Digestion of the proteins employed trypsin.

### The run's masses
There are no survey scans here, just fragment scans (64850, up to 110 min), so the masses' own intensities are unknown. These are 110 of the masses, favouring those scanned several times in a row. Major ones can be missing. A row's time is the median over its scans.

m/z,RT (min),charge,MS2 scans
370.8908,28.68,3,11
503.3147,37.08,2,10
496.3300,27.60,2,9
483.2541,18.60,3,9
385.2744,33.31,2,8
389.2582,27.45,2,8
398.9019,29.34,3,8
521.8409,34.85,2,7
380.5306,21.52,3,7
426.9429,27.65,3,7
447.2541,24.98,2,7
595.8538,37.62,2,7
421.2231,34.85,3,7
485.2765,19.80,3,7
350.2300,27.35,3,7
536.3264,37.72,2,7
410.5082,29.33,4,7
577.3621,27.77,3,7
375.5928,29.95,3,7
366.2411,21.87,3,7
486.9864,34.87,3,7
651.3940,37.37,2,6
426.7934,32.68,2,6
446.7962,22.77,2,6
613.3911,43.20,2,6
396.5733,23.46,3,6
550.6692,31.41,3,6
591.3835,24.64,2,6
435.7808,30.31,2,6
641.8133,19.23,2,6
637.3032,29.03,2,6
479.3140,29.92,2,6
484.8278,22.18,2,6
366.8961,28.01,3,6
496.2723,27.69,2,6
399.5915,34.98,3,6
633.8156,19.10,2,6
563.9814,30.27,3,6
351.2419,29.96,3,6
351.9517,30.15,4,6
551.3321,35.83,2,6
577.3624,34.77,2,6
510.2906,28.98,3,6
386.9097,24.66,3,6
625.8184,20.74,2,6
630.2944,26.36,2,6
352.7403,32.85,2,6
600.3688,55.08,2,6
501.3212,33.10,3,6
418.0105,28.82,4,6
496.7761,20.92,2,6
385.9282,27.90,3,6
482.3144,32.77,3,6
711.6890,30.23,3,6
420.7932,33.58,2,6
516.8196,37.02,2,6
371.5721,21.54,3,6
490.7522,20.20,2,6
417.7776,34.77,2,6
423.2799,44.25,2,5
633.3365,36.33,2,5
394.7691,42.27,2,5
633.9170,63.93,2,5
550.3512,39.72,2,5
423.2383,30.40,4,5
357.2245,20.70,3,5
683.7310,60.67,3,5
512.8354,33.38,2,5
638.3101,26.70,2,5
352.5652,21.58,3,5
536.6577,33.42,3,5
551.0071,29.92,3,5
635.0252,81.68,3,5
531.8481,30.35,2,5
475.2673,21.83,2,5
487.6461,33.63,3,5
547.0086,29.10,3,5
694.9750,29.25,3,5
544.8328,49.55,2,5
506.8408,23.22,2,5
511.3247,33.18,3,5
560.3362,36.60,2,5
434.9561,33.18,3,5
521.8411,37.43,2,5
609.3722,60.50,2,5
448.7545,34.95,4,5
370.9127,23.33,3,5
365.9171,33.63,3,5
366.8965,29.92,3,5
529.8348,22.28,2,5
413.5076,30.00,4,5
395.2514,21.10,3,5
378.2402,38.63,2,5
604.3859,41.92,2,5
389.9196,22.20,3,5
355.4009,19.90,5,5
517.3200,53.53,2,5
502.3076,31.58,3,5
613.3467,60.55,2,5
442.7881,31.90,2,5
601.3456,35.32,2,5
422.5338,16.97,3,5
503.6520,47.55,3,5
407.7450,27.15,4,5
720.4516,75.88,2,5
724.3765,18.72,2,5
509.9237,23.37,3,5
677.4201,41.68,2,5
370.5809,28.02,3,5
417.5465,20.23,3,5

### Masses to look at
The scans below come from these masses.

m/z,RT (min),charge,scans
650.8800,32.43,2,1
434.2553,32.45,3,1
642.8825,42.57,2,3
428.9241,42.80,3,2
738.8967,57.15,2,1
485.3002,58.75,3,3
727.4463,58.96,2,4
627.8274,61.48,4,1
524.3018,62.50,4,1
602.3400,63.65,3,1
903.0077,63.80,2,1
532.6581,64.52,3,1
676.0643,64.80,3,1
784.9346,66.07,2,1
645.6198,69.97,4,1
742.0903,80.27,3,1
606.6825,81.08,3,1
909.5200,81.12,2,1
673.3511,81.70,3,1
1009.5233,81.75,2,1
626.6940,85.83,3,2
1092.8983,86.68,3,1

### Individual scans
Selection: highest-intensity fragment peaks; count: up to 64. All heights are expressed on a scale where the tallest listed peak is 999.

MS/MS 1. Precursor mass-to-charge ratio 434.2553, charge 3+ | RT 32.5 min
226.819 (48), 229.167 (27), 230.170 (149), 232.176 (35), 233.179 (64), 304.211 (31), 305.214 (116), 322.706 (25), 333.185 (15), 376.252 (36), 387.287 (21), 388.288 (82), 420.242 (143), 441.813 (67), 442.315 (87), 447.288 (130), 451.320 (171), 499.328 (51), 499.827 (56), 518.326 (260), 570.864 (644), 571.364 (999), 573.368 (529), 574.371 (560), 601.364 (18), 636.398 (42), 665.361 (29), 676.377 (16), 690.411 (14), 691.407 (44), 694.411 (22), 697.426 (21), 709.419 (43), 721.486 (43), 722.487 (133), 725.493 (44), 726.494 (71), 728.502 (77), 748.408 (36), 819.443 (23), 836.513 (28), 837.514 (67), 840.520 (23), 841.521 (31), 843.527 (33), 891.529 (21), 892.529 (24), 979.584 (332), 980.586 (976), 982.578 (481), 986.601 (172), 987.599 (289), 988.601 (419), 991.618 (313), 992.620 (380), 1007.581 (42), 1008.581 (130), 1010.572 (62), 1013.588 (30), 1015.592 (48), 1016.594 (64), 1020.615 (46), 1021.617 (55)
Best hit: (tmtpro)-AAAM(ox)ANK(tmtpro), good
Peak assignments: [(451.320, "y1"), (636.398, "y3"), (376.252, "b1"), (447.288, "b2"), (518.326, "b3"), (665.361, "b4"), (601.364, "b4-CH4SO"), (305.214, "cleaved tag")]

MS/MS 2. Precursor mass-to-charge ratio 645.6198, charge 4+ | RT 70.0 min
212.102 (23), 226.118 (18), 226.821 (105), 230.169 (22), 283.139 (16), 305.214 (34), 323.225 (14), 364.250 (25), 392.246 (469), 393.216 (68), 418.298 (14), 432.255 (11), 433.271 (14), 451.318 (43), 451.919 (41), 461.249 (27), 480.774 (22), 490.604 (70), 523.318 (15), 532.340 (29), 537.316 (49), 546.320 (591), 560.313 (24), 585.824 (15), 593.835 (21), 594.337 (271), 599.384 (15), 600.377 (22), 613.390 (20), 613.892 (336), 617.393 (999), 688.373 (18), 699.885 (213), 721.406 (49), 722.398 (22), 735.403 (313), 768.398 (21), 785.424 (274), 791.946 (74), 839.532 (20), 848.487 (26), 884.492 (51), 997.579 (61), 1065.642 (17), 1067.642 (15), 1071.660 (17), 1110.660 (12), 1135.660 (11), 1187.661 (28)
Best hit: (tmtpro)-ARLEEGLNPNAILVPQQGVTR, firm
Peak assignments: [(432.255, "y4"), (560.313, "y5"), (688.373, "y6"), (785.424, "y7"), (393.216, "y7²⁺"), (884.492, "y8"), (997.579, "y9"), (1110.660, "y10"), (480.774, "b6²⁺"), (537.316, "b7²⁺"), (1187.661, "b8"), (594.337, "b8²⁺"), (699.885, "b10²⁺"), (735.403, "b11²⁺"), (791.946, "b12²⁺"), (848.487, "b13²⁺"), (768.398, "y7-NH3"), (585.824, "b8-NH3²⁺"), (283.139, "int PNA"), (305.214, "cleaved tag")]

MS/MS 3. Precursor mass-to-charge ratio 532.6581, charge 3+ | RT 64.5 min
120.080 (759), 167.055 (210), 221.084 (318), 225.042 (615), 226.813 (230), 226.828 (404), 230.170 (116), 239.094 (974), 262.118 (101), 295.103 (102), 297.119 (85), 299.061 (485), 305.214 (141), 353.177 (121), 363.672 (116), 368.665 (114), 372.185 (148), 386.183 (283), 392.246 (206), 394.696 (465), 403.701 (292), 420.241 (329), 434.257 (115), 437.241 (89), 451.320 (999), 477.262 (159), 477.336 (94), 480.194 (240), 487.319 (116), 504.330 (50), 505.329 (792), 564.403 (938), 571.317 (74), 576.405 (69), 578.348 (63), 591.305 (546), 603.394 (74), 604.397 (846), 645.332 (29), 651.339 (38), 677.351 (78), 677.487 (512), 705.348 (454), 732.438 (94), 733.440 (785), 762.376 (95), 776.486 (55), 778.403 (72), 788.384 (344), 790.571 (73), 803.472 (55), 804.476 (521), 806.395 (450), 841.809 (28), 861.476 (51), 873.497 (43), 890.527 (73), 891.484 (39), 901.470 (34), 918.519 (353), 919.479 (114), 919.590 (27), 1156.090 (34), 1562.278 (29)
Best hit: (tmtpro)-DGNNTLLLK(tmtpro), firm
Peak assignments: [(451.320, "y1"), (564.403, "y2"), (677.487, "y3"), (790.571, "y4"), (420.241, "b1"), (477.262, "b2"), (591.305, "b3"), (705.348, "b4"), (806.395, "b5"), (919.479, "b6"), (788.384, "b5-H2O"), (901.470, "b6-H2O"), (392.246, "a1"), (677.351, "a4"), (778.403, "a5"), (891.484, "a6"), (305.214, "cleaved tag")]

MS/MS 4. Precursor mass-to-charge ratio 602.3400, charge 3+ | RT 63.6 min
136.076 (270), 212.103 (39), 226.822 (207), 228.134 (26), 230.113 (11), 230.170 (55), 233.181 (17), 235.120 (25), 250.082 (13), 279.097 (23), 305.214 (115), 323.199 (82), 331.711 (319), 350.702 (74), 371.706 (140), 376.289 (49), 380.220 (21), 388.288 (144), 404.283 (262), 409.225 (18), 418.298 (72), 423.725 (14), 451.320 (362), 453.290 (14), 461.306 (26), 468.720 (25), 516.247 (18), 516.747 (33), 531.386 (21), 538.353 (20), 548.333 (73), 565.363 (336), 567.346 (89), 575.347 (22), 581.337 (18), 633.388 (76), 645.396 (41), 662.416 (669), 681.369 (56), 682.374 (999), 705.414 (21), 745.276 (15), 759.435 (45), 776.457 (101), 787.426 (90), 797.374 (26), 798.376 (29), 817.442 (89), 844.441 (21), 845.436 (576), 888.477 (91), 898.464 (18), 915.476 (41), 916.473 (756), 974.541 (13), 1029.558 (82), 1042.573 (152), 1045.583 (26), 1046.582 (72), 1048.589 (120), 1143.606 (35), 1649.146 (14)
Best hit: (tmtpro)-VYDYAINPNK(tmtpro), firm
Peak assignments: [(451.320, "y1"), (565.363, "y2"), (662.416, "y3"), (331.711, "y3²⁺"), (776.457, "y4"), (404.283, "b1"), (567.346, "b2"), (682.374, "b3"), (845.436, "b4"), (916.473, "b5"), (1029.558, "b6"), (1143.606, "b7"), (548.333, "y2-NH3"), (323.199, "y3-NH3²⁺"), (759.435, "y4-NH3"), (380.220, "y4-NH3²⁺"), (898.464, "b5-H2O"), (376.289, "a1"), (817.442, "a4"), (888.477, "a5"), (212.103, "int NP"), (228.134, "int IN"), (279.097, "int YD"), (136.076, "imm Y"), (305.214, "cleaved tag")]

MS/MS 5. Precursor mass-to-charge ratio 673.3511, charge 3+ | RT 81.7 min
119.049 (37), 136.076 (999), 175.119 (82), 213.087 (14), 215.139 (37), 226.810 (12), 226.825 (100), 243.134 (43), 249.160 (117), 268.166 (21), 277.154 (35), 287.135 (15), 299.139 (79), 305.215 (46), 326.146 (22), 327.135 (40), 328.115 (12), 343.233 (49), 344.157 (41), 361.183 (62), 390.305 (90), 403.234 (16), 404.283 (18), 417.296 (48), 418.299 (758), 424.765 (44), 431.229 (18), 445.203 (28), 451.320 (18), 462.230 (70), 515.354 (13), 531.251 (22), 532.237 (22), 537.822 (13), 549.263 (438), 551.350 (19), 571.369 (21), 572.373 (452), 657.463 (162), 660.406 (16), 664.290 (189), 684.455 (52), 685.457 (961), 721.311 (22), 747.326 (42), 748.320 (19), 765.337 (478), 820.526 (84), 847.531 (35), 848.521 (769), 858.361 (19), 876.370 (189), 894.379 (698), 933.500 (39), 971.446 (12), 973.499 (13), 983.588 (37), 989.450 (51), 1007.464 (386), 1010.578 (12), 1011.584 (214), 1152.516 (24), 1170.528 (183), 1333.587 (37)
Best hit: (tmtpro)-LPGLYYIETDSTGER, firm
Peak assignments: [(175.119, "y1"), (361.183, "y3"), (462.230, "y4"), (549.263, "y5"), (664.290, "y6"), (765.337, "y7"), (894.379, "y8"), (1007.464, "y9"), (1170.528, "y10"), (1333.587, "y11"), (418.299, "b1"), (515.354, "b2"), (572.373, "b3"), (685.457, "b4"), (848.521, "b5"), (1011.584, "b6"), (287.135, "y2-NH3"), (344.157, "y3-NH3"), (445.203, "y4-NH3"), (531.251, "y5-H2O"), (532.237, "y5-NH3"), (747.326, "y7-H2O"), (876.370, "y8-H2O"), (989.450, "y9-H2O"), (1152.516, "y10-H2O"), (390.305, "a1"), (657.463, "a4"), (820.526, "a5"), (983.588, "a6"), (215.139, "int IE-CO"), (243.134, "int IE"), (249.160, "int LY-CO"), (268.166, "int PGL"), (277.154, "int LY"), (299.139, "int YY-CO"), (327.135, "int YY"), (431.229, "int PGLY"), (136.076, "imm Y"), (305.215, "cleaved tag")]

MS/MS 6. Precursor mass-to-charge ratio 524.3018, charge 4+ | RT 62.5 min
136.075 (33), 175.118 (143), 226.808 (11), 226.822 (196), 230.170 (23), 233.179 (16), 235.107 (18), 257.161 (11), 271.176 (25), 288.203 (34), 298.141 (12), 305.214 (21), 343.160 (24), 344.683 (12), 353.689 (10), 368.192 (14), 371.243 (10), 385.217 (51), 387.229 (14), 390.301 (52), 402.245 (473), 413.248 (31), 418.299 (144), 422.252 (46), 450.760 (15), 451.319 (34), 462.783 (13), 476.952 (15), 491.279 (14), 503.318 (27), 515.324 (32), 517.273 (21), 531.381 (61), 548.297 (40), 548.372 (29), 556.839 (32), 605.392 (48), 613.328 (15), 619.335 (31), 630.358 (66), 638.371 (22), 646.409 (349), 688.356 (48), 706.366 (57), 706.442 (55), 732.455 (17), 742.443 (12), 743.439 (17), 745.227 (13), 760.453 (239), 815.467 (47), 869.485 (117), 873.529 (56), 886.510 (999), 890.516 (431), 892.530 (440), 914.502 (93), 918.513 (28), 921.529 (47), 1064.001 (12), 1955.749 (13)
Best hit: (tmtpro)-GEGASLYAVVHTGPK(tmtpro), good
Peak assignments: [(451.319, "y1"), (548.372, "y2"), (605.392, "y3"), (706.442, "y4"), (422.252, "y5²⁺"), (556.839, "y8²⁺"), (638.371, "y9²⁺"), (491.279, "b2"), (548.297, "b3"), (619.335, "b4"), (706.366, "b5"), (413.248, "y5-H2O²⁺"), (462.783, "y6-H2O²⁺"), (688.356, "b5-H2O"), (136.075, "imm Y"), (305.214, "cleaved tag")]

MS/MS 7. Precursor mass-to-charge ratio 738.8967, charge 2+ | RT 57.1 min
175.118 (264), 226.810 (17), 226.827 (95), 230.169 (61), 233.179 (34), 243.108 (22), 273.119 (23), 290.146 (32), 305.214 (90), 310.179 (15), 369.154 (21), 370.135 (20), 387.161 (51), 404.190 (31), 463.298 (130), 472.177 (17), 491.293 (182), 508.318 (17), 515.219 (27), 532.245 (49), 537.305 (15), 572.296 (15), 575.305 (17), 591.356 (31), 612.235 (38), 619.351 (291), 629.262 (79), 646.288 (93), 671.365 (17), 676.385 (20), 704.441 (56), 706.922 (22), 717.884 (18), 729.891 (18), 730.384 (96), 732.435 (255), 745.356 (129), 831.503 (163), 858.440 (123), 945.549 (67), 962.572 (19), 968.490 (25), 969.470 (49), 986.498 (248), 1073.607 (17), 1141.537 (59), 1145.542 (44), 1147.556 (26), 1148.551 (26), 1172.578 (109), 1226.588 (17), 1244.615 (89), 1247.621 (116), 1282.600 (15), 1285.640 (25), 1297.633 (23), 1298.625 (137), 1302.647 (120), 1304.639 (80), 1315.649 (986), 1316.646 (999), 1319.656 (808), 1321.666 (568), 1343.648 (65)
Best hit: (tmtpro)-WQIVNQNDR, firm
Peak assignments: [(175.118, "y1"), (290.146, "y2"), (404.190, "y3"), (532.245, "y4"), (646.288, "y5"), (745.356, "y6"), (858.440, "y7"), (986.498, "y8"), (491.293, "b1"), (619.351, "b2"), (732.435, "b3"), (831.503, "b4"), (945.549, "b5"), (1073.607, "b6"), (273.119, "y2-NH3"), (387.161, "y3-NH3"), (515.219, "y4-NH3"), (629.262, "y5-NH3"), (968.490, "y8-H2O"), (969.470, "y8-NH3"), (1285.640, "b8-NH3"), (463.298, "a1"), (591.356, "a2"), (704.441, "a3"), (729.891, "parent-H2O²⁺"), (730.384, "parent-NH3²⁺"), (472.177, "int NQND"), (305.214, "cleaved tag")]

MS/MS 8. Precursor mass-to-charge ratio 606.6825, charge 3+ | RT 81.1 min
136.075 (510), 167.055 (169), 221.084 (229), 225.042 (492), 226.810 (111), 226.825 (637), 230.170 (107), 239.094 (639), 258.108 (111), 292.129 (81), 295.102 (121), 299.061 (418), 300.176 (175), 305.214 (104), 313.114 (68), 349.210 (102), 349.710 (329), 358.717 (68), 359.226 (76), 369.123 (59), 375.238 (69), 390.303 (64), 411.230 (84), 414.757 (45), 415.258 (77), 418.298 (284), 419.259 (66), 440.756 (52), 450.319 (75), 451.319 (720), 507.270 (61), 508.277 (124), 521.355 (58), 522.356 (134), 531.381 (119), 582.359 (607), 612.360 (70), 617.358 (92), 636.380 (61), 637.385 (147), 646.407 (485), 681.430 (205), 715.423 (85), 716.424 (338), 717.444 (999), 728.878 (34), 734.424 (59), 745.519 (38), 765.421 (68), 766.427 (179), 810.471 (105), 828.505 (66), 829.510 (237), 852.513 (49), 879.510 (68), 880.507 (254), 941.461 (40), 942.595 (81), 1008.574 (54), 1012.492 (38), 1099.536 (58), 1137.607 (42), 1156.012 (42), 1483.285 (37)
Best hit: (tmtpro)-IIDAYQEVMK(tmtpro), firm
Peak assignments: [(451.319, "y1"), (582.359, "y2"), (681.430, "y3"), (810.471, "y4"), (418.298, "b1"), (531.381, "b2"), (646.407, "b3"), (717.444, "b4"), (880.507, "b5"), (1008.574, "b6"), (1137.607, "b7"), (390.303, "a1"), (852.513, "a5"), (136.075, "imm Y"), (305.214, "cleaved tag")]

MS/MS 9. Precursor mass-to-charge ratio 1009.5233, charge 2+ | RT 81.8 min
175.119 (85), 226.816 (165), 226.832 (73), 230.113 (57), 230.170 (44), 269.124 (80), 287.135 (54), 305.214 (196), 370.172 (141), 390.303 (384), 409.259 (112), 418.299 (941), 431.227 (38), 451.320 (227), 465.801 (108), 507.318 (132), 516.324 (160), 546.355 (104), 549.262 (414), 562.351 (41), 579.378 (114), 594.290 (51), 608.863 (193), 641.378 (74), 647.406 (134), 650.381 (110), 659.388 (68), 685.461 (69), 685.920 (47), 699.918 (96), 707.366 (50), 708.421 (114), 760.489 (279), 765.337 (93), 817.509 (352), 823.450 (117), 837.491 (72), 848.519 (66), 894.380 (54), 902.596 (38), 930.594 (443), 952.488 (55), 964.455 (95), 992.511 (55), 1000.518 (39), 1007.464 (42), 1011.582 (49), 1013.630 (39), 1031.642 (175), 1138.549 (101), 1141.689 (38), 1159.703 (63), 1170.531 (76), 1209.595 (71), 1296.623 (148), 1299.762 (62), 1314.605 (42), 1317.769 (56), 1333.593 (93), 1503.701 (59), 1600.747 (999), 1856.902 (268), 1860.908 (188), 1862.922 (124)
The same neutral mass as scan 5, at another charge and at about the same time. The peaks in common include that scan's b6, y1, y5, y7, y8, y9, y10 and y11.
Best hit: (tmtpro)-LPGLYYIETDSTGER, firm
Peak assignments: [(175.119, "y1"), (549.262, "y5"), (765.337, "y7"), (894.380, "y8"), (1007.464, "y9"), (1170.531, "y10"), (1333.593, "y11"), (1503.701, "y13"), (1600.747, "y14"), (418.299, "b1"), (685.461, "b4"), (848.519, "b5"), (1011.582, "b6"), (287.135, "y2-NH3"), (390.303, "a1"), (1000.518, "parent-H2O²⁺"), (431.227, "int PGLY"), (594.290, "int PGLYY"), (305.214, "cleaved tag")]
Apparently also in the isolation window: (tmtpro)-LQTLGLTQGTVVTISAEGEDEQK(tmtpro) [z=3] - y1 451.320, b2 546.355, y2 579.378, b3 647.406, y3 708.421, b4 760.489, b5 817.509, y4 823.450, b6 930.594, y5 952.488, b7 1031.642, y7 1138.549, b8 1159.703, y8 1209.595, y9 1296.623, b10 1317.769

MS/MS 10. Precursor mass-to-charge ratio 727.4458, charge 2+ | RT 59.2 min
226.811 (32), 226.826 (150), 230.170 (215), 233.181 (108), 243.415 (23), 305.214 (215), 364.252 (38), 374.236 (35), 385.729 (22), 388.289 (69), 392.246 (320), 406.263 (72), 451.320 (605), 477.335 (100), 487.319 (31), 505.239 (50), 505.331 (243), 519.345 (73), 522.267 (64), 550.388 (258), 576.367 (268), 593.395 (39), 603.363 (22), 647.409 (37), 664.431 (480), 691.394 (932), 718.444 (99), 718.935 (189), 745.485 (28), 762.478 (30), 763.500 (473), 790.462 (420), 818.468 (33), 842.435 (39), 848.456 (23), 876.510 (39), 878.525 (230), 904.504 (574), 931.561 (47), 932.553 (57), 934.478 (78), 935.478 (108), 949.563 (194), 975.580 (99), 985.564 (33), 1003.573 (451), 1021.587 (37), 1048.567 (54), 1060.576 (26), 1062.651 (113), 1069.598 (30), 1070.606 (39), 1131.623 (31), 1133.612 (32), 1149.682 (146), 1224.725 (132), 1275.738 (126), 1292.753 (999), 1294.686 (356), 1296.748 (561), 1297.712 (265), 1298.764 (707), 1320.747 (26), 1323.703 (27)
Best hit: (tmtpro)-SLADVNVK(tmtpro), firm
Peak assignments: [(451.320, "y1"), (550.388, "y2"), (664.431, "y3"), (763.500, "y4"), (878.525, "y5"), (949.563, "y6"), (1062.651, "y7"), (392.246, "b1"), (505.331, "b2"), (576.367, "b3"), (691.394, "b4"), (790.462, "b5"), (904.504, "b6"), (1003.573, "b7"), (647.409, "y3-NH3"), (745.485, "y4-H2O"), (931.561, "y6-H2O"), (487.319, "b2-H2O"), (985.564, "b7-H2O"), (364.252, "a1"), (477.335, "a2"), (876.510, "a6"), (975.580, "a7"), (718.444, "parent-H2O²⁺"), (718.935, "parent-NH3²⁺"), (305.214, "cleaved tag")]

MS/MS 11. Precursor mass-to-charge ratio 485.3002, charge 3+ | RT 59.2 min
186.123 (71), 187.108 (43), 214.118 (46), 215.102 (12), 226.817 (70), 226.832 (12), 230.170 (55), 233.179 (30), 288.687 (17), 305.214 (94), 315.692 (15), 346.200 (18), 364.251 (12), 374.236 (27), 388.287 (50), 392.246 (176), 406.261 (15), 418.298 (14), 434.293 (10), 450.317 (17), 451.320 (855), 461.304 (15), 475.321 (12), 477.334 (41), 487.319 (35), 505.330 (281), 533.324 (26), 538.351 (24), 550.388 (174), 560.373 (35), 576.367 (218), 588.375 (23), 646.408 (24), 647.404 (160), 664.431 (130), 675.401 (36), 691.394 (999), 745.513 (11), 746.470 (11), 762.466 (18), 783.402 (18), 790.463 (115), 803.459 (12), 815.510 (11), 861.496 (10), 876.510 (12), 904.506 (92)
Same neutral mass as scan 10, at another charge and at about the same time. The peaks in common include scan 10's b2, b3, b4, b5, b6, y1, y2 and y3.
Best hit: (tmtpro)-SLADVNVK(tmtpro), firm
Peak assignments: [(451.320, "y1"), (550.388, "y2"), (664.431, "y3"), (392.246, "b1"), (505.330, "b2"), (576.367, "b3"), (691.394, "b4"), (790.463, "b5"), (904.506, "b6"), (434.293, "y1-NH3"), (647.404, "y3-NH3"), (746.470, "y4-NH3"), (861.496, "y5-NH3"), (487.319, "b2-H2O"), (364.251, "a1"), (477.334, "a2"), (762.466, "a5"), (876.510, "a6"), (186.123, "int VN-CO"), (187.108, "int DV-CO"), (214.118, "int VN"), (215.102, "int DV"), (305.214, "cleaved tag")]

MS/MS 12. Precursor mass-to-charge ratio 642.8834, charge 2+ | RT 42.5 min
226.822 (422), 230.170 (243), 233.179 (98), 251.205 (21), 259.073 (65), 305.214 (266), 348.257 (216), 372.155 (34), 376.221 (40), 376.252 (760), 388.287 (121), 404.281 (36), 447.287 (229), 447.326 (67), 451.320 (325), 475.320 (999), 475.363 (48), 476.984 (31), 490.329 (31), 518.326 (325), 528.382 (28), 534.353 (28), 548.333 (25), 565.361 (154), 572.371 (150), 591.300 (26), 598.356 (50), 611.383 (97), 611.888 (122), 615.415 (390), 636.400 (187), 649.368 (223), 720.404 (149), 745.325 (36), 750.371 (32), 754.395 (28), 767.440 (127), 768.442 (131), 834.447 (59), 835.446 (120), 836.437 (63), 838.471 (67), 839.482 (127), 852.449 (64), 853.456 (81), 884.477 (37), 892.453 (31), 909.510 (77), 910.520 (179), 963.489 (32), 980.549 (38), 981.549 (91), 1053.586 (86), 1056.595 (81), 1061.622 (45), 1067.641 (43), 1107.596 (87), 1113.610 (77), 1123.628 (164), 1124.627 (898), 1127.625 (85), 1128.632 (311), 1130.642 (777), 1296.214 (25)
Relative to scan 1, the neutral mass is about 15.99 Da lighter. The peaks in common include scan 1's b1, b2, b3, y1 and y3. Shifted by that mass: scan 1's b4 to 649.368.
Best hit: (tmtpro)-AAAMANK(tmtpro), firm
Peak assignments: [(451.320, "y1"), (565.361, "y2"), (636.400, "y3"), (767.440, "y4"), (838.471, "y5"), (909.510, "y6"), (376.252, "b1"), (447.287, "b2"), (518.326, "b3"), (649.368, "b4"), (720.404, "b5"), (834.447, "b6"), (548.333, "y2-NH3"), (348.257, "a1"), (490.329, "a3"), (305.214, "cleaved tag")]

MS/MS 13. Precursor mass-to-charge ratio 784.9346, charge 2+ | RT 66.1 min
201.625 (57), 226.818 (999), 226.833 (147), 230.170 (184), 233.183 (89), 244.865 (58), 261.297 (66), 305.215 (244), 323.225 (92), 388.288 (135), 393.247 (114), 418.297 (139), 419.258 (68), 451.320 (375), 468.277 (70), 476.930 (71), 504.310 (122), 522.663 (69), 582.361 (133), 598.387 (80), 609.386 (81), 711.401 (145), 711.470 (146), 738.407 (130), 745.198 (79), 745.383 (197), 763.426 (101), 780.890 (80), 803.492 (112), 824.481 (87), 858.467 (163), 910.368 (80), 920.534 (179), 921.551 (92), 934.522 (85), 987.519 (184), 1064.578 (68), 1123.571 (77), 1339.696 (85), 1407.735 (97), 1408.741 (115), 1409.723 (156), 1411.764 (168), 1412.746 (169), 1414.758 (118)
Best hit: (tmtpro)-YNYIEMK(tmtpro), firm
Peak assignments: [(451.320, "y1"), (582.361, "y2"), (711.401, "y3"), (824.481, "y4"), (468.277, "b1"), (745.383, "b3"), (858.467, "b4"), (305.215, "cleaved tag")]

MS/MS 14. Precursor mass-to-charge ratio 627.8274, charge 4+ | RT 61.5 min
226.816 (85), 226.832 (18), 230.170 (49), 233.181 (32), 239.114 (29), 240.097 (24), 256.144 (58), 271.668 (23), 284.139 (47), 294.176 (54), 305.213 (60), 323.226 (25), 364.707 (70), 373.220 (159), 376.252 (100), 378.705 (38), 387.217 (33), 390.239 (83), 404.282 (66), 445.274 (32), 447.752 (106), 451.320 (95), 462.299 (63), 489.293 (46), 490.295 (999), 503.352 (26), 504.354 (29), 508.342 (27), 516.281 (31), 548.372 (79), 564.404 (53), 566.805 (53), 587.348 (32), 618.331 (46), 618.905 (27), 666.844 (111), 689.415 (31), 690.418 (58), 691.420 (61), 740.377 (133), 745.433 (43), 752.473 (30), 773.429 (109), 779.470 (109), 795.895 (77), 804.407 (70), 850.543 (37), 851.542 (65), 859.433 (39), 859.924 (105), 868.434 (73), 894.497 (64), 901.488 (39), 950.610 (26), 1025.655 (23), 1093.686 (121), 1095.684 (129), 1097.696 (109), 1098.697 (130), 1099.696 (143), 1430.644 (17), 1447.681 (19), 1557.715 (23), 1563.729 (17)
Best hit: (tmtpro)-ANPWQQFAETHN(deam)K(tmtpro)GDR, firm
Peak assignments: [(779.470, "y4"), (390.239, "y4²⁺"), (894.497, "y5"), (447.752, "y5²⁺"), (516.281, "y6²⁺"), (566.805, "y7²⁺"), (666.844, "y9²⁺"), (740.377, "y10²⁺"), (804.407, "y11²⁺"), (868.434, "y12²⁺"), (376.252, "b1"), (490.295, "b2"), (587.348, "b3"), (773.429, "b4"), (901.488, "b5"), (795.895, "y11-NH3²⁺"), (859.433, "y12-H2O²⁺"), (859.924, "y12-NH3²⁺"), (462.299, "a2"), (745.433, "a4"), (239.114, "int TH"), (256.144, "int PW-CO"), (284.139, "int PW"), (305.213, "cleaved tag")]

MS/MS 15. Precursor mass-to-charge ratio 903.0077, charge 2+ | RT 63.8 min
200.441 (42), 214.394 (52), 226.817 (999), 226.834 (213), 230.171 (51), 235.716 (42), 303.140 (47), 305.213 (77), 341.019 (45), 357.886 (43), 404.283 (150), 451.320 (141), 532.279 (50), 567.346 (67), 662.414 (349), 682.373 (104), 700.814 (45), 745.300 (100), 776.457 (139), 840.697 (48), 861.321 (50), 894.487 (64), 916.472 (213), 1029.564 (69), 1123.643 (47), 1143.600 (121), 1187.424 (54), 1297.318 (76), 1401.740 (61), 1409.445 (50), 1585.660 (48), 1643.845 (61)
Same neutral mass as scan 4, in a different charge state and at about the same time. Recurring here: that scan's b2, b3, b5, b6, b7, y1, y3 and y4.
Best hit: (tmtpro)-VYDYAINPNK(tmtpro), firm
Peak assignments: [(451.320, "y1"), (662.414, "y3"), (776.457, "y4"), (1123.643, "y7"), (1401.740, "y9"), (404.283, "b1"), (567.346, "b2"), (682.373, "b3"), (916.472, "b5"), (1029.564, "b6"), (1143.600, "b7"), (894.487, "parent-NH3²⁺"), (305.213, "cleaved tag")]

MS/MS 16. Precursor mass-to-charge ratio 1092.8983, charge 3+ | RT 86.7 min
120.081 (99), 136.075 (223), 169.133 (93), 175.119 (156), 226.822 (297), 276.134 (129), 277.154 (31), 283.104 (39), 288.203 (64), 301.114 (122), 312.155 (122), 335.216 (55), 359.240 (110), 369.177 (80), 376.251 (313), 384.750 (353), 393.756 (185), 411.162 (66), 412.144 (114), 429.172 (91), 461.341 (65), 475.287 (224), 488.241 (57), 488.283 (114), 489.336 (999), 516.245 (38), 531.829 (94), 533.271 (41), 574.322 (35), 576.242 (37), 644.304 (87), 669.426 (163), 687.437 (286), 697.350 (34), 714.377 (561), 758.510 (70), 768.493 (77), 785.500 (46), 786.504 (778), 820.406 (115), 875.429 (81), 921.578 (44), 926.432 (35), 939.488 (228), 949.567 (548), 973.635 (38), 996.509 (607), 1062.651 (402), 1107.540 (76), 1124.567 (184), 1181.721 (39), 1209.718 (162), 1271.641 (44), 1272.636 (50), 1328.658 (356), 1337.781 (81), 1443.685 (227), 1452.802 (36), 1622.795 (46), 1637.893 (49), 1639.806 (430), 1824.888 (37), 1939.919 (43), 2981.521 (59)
Best hit: (tmtpro)-AIPTVYLFQN(deam)GQPVDGFQGPQPEEAIR, firm
Peak assignments: [(175.119, "y1"), (288.203, "y2"), (359.240, "y3"), (488.283, "y4"), (714.377, "y6"), (939.488, "y8"), (996.509, "y9"), (1124.567, "y10"), (1271.641, "y11"), (1328.658, "y12"), (1443.685, "y13"), (1639.806, "y15"), (820.406, "y15²⁺"), (1824.888, "y17"), (1939.919, "y18"), (376.251, "b1"), (489.336, "b2"), (687.437, "b4"), (786.504, "b5"), (949.567, "b6"), (1062.651, "b7"), (1209.718, "b8"), (1337.781, "b9"), (1452.802, "b10"), (1637.893, "b12"), (697.350, "y6-NH3"), (1107.540, "y10-NH3"), (875.429, "y16-H2O²⁺"), (669.426, "b4-H2O"), (768.493, "b5-H2O"), (461.341, "a2"), (758.510, "a5"), (921.578, "a6"), (1181.721, "a8"), (276.134, "int FQ"), (277.154, "int YL"), (301.114, "int QN(deam)G"), (312.155, "int PVD"), (369.177, "int PVDG"), (429.172, "int QN(deam)GQ"), (516.245, "int PVDGF"), (574.322, "int PTVYL"), (644.304, "int PVDGFQ"), (120.081, "imm F"), (136.075, "imm Y"), (1272.636, "y11 13C")]

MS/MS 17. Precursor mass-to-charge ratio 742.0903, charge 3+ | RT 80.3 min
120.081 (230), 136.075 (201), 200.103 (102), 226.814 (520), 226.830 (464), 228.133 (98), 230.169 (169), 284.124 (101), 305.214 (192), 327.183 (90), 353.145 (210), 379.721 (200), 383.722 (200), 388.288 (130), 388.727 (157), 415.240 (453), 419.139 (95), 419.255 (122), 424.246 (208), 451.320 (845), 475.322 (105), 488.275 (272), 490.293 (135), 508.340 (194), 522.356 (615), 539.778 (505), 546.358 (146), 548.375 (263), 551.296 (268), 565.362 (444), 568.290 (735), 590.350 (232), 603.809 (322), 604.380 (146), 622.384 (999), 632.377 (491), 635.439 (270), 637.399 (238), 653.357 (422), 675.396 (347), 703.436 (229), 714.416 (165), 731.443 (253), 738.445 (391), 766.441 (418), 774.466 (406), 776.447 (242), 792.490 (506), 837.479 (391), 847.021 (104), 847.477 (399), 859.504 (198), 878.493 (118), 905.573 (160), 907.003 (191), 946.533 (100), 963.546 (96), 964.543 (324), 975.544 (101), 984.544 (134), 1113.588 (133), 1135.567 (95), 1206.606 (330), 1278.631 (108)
Best hit: (tmtpro)-GIAETAQCGAILGIGGGK(tmtpro), firm
Peak assignments: [(451.320, "y1"), (508.340, "y2"), (565.362, "y3"), (622.384, "y4"), (792.490, "y6"), (905.573, "y7"), (475.322, "b2"), (546.358, "b3"), (675.396, "b4"), (776.447, "b5"), (847.477, "b6"), (975.544, "b7"), (1135.567, "b9"), (1206.606, "b10"), (766.441, "y14-H2O²⁺"), (228.133, "int GIG"), (305.214, "cleaved tag")]

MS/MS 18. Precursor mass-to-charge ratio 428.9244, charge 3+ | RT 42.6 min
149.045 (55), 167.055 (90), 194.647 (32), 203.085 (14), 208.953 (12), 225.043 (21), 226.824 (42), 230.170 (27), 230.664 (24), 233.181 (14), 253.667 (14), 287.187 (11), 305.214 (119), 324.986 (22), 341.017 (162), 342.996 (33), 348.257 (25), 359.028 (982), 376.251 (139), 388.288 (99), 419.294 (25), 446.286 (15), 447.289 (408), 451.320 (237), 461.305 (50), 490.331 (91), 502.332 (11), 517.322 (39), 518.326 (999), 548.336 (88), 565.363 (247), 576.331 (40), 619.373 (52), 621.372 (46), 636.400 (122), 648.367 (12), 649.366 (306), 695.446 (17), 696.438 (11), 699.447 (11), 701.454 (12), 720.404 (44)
Same neutral mass as scan 12, in a different charge state and at about the same time. Recurring here: scan 12's b1, b2, b3, b4, b5, y1, y2 and y3.
Best hit: (tmtpro)-AAAMANK(tmtpro), firm
Peak assignments: [(451.320, "y1"), (565.363, "y2"), (636.400, "y3"), (376.251, "b1"), (447.289, "b2"), (518.326, "b3"), (649.366, "b4"), (720.404, "b5"), (548.336, "y2-NH3"), (619.373, "y3-NH3"), (348.257, "a1"), (419.294, "a2"), (490.331, "a3"), (621.372, "a4"), (203.085, "int AM"), (305.214, "cleaved tag")]

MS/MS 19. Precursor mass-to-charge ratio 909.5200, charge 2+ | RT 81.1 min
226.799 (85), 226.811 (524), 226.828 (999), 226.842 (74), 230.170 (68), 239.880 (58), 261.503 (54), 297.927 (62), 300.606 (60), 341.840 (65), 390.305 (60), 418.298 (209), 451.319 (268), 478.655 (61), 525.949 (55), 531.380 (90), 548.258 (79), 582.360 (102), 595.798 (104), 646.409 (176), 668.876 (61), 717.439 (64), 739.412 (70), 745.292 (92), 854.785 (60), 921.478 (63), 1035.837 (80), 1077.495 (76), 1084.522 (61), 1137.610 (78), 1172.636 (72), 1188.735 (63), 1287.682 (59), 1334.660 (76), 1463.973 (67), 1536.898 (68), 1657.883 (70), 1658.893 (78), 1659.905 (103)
Same neutral mass as scan 8, at another charge and at about the same time. The peaks in common include scan 8's b1, b2, b3, b4, b7, y1 and y2.
Best hit: (tmtpro)-IIDAYQEVMK(tmtpro), firm
Peak assignments: [(451.319, "y1"), (582.360, "y2"), (1172.636, "y7"), (418.298, "b1"), (531.380, "b2"), (646.409, "b3"), (717.439, "b4"), (1137.610, "b7"), (390.305, "a1")]

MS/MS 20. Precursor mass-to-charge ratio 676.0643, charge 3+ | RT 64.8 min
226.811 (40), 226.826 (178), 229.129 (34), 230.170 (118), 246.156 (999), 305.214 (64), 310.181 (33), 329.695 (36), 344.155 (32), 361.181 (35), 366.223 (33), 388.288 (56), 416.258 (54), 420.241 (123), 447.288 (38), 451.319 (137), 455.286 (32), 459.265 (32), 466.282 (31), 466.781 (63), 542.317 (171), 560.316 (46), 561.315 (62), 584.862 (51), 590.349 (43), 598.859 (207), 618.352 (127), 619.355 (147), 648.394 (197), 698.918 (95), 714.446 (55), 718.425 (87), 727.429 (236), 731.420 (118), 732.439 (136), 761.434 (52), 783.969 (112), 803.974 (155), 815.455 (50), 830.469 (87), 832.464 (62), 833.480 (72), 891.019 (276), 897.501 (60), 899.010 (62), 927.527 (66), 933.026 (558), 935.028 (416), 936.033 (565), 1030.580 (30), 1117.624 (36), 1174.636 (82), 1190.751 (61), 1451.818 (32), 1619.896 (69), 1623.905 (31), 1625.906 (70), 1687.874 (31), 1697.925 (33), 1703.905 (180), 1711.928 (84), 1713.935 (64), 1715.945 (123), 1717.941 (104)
Best hit: (tmtpro)-DK(tmtpro)GSSLVTGIVDAR, firm
Peak assignments: [(246.156, "y2"), (361.181, "y3"), (830.469, "y8"), (1030.580, "y10"), (1117.624, "y11"), (1174.636, "y12"), (803.974, "y13²⁺"), (420.241, "b1"), (455.286, "b3²⁺"), (542.317, "b5²⁺"), (598.859, "b6²⁺"), (648.394, "b7²⁺"), (698.918, "b8²⁺"), (727.429, "b9²⁺"), (783.969, "b10²⁺"), (891.019, "b12²⁺"), (229.129, "y2-NH3"), (344.155, "y3-NH3"), (590.349, "b6-NH3²⁺"), (718.425, "b9-H2O²⁺"), (305.214, "cleaved tag")]

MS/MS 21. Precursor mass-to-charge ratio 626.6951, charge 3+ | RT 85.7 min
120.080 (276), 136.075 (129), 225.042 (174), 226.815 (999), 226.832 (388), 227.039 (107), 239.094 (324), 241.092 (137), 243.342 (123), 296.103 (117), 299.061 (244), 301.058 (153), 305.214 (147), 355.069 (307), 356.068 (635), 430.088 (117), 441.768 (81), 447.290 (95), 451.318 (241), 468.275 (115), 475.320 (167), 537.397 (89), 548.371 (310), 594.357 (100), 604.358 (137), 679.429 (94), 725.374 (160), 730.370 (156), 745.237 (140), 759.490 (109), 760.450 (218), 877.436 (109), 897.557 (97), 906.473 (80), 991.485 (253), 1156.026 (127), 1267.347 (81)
Best hit: unassigned

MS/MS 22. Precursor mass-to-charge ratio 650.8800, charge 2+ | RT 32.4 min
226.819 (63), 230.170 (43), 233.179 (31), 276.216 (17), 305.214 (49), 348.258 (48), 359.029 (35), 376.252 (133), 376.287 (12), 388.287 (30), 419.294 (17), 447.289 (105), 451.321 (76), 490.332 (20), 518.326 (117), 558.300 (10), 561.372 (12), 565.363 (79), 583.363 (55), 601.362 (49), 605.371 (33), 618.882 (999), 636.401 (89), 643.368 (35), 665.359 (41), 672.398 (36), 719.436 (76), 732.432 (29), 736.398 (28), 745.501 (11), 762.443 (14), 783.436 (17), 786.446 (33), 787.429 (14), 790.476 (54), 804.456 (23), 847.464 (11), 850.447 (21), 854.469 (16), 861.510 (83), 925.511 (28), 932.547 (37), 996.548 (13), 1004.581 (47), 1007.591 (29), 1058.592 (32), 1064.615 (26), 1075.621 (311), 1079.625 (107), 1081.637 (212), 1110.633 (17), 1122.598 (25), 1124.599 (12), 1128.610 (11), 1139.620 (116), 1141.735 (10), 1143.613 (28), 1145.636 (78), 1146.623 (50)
Same neutral mass as scan 1, at another charge and at about the same time. Recurring here: that scan's b1, b2, b3, b4, y1 and y3.
Best hit: (tmtpro)-AAAM(ox)ANK(tmtpro), firm
Peak assignments: [(451.321, "y1"), (565.363, "y2"), (636.401, "y3"), (783.436, "y4"), (854.469, "y5"), (925.511, "y6"), (376.252, "b1"), (447.289, "b2"), (518.326, "b3"), (665.359, "b4"), (736.398, "b5"), (850.447, "b6"), (719.436, "y4-CH4SO"), (790.476, "y5-CH4SO"), (861.510, "y6-CH4SO"), (601.362, "b4-CH4SO"), (672.398, "b5-CH4SO"), (786.446, "b6-CH4SO"), (348.258, "a1"), (419.294, "a2"), (490.332, "a3"), (618.882, "parent-CH4SO²⁺"), (305.214, "cleaved tag")]

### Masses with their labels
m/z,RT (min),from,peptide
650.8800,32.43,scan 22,(tmtpro)-AAAM(ox)ANK(tmtpro)
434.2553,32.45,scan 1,(tmtpro)-AAAM(ox)ANK(tmtpro)
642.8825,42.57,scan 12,(tmtpro)-AAAMANK(tmtpro)
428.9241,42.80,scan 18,(tmtpro)-AAAMANK(tmtpro)
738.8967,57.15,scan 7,(tmtpro)-WQIVNQNDR
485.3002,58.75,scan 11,(tmtpro)-SLADVNVK(tmtpro)
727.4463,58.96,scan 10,(tmtpro)-SLADVNVK(tmtpro)
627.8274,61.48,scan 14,(tmtpro)-ANPWQQFAETHN(deam)K(tmtpro)GDR
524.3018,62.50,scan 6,(tmtpro)-GEGASLYAVVHTGPK(tmtpro)
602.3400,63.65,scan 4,(tmtpro)-VYDYAINPNK(tmtpro)
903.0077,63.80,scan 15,(tmtpro)-VYDYAINPNK(tmtpro)
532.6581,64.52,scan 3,(tmtpro)-DGNNTLLLK(tmtpro)
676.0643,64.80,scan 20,(tmtpro)-DK(tmtpro)GSSLVTGIVDAR
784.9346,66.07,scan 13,(tmtpro)-YNYIEMK(tmtpro)
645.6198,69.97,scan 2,(tmtpro)-ARLEEGLNPNAILVPQQGVTR
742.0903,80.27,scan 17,(tmtpro)-GIAETAQCGAILGIGGGK(tmtpro)
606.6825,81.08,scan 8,(tmtpro)-IIDAYQEVMK(tmtpro)
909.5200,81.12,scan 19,(tmtpro)-IIDAYQEVMK(tmtpro)
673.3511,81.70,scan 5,(tmtpro)-LPGLYYIETDSTGER
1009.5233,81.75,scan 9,(tmtpro)-LPGLYYIETDSTGER
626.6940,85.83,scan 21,unlabelled
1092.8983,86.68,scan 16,(tmtpro)-AIPTVYLFQN(deam)GQPVDGFQGPQPEEAIR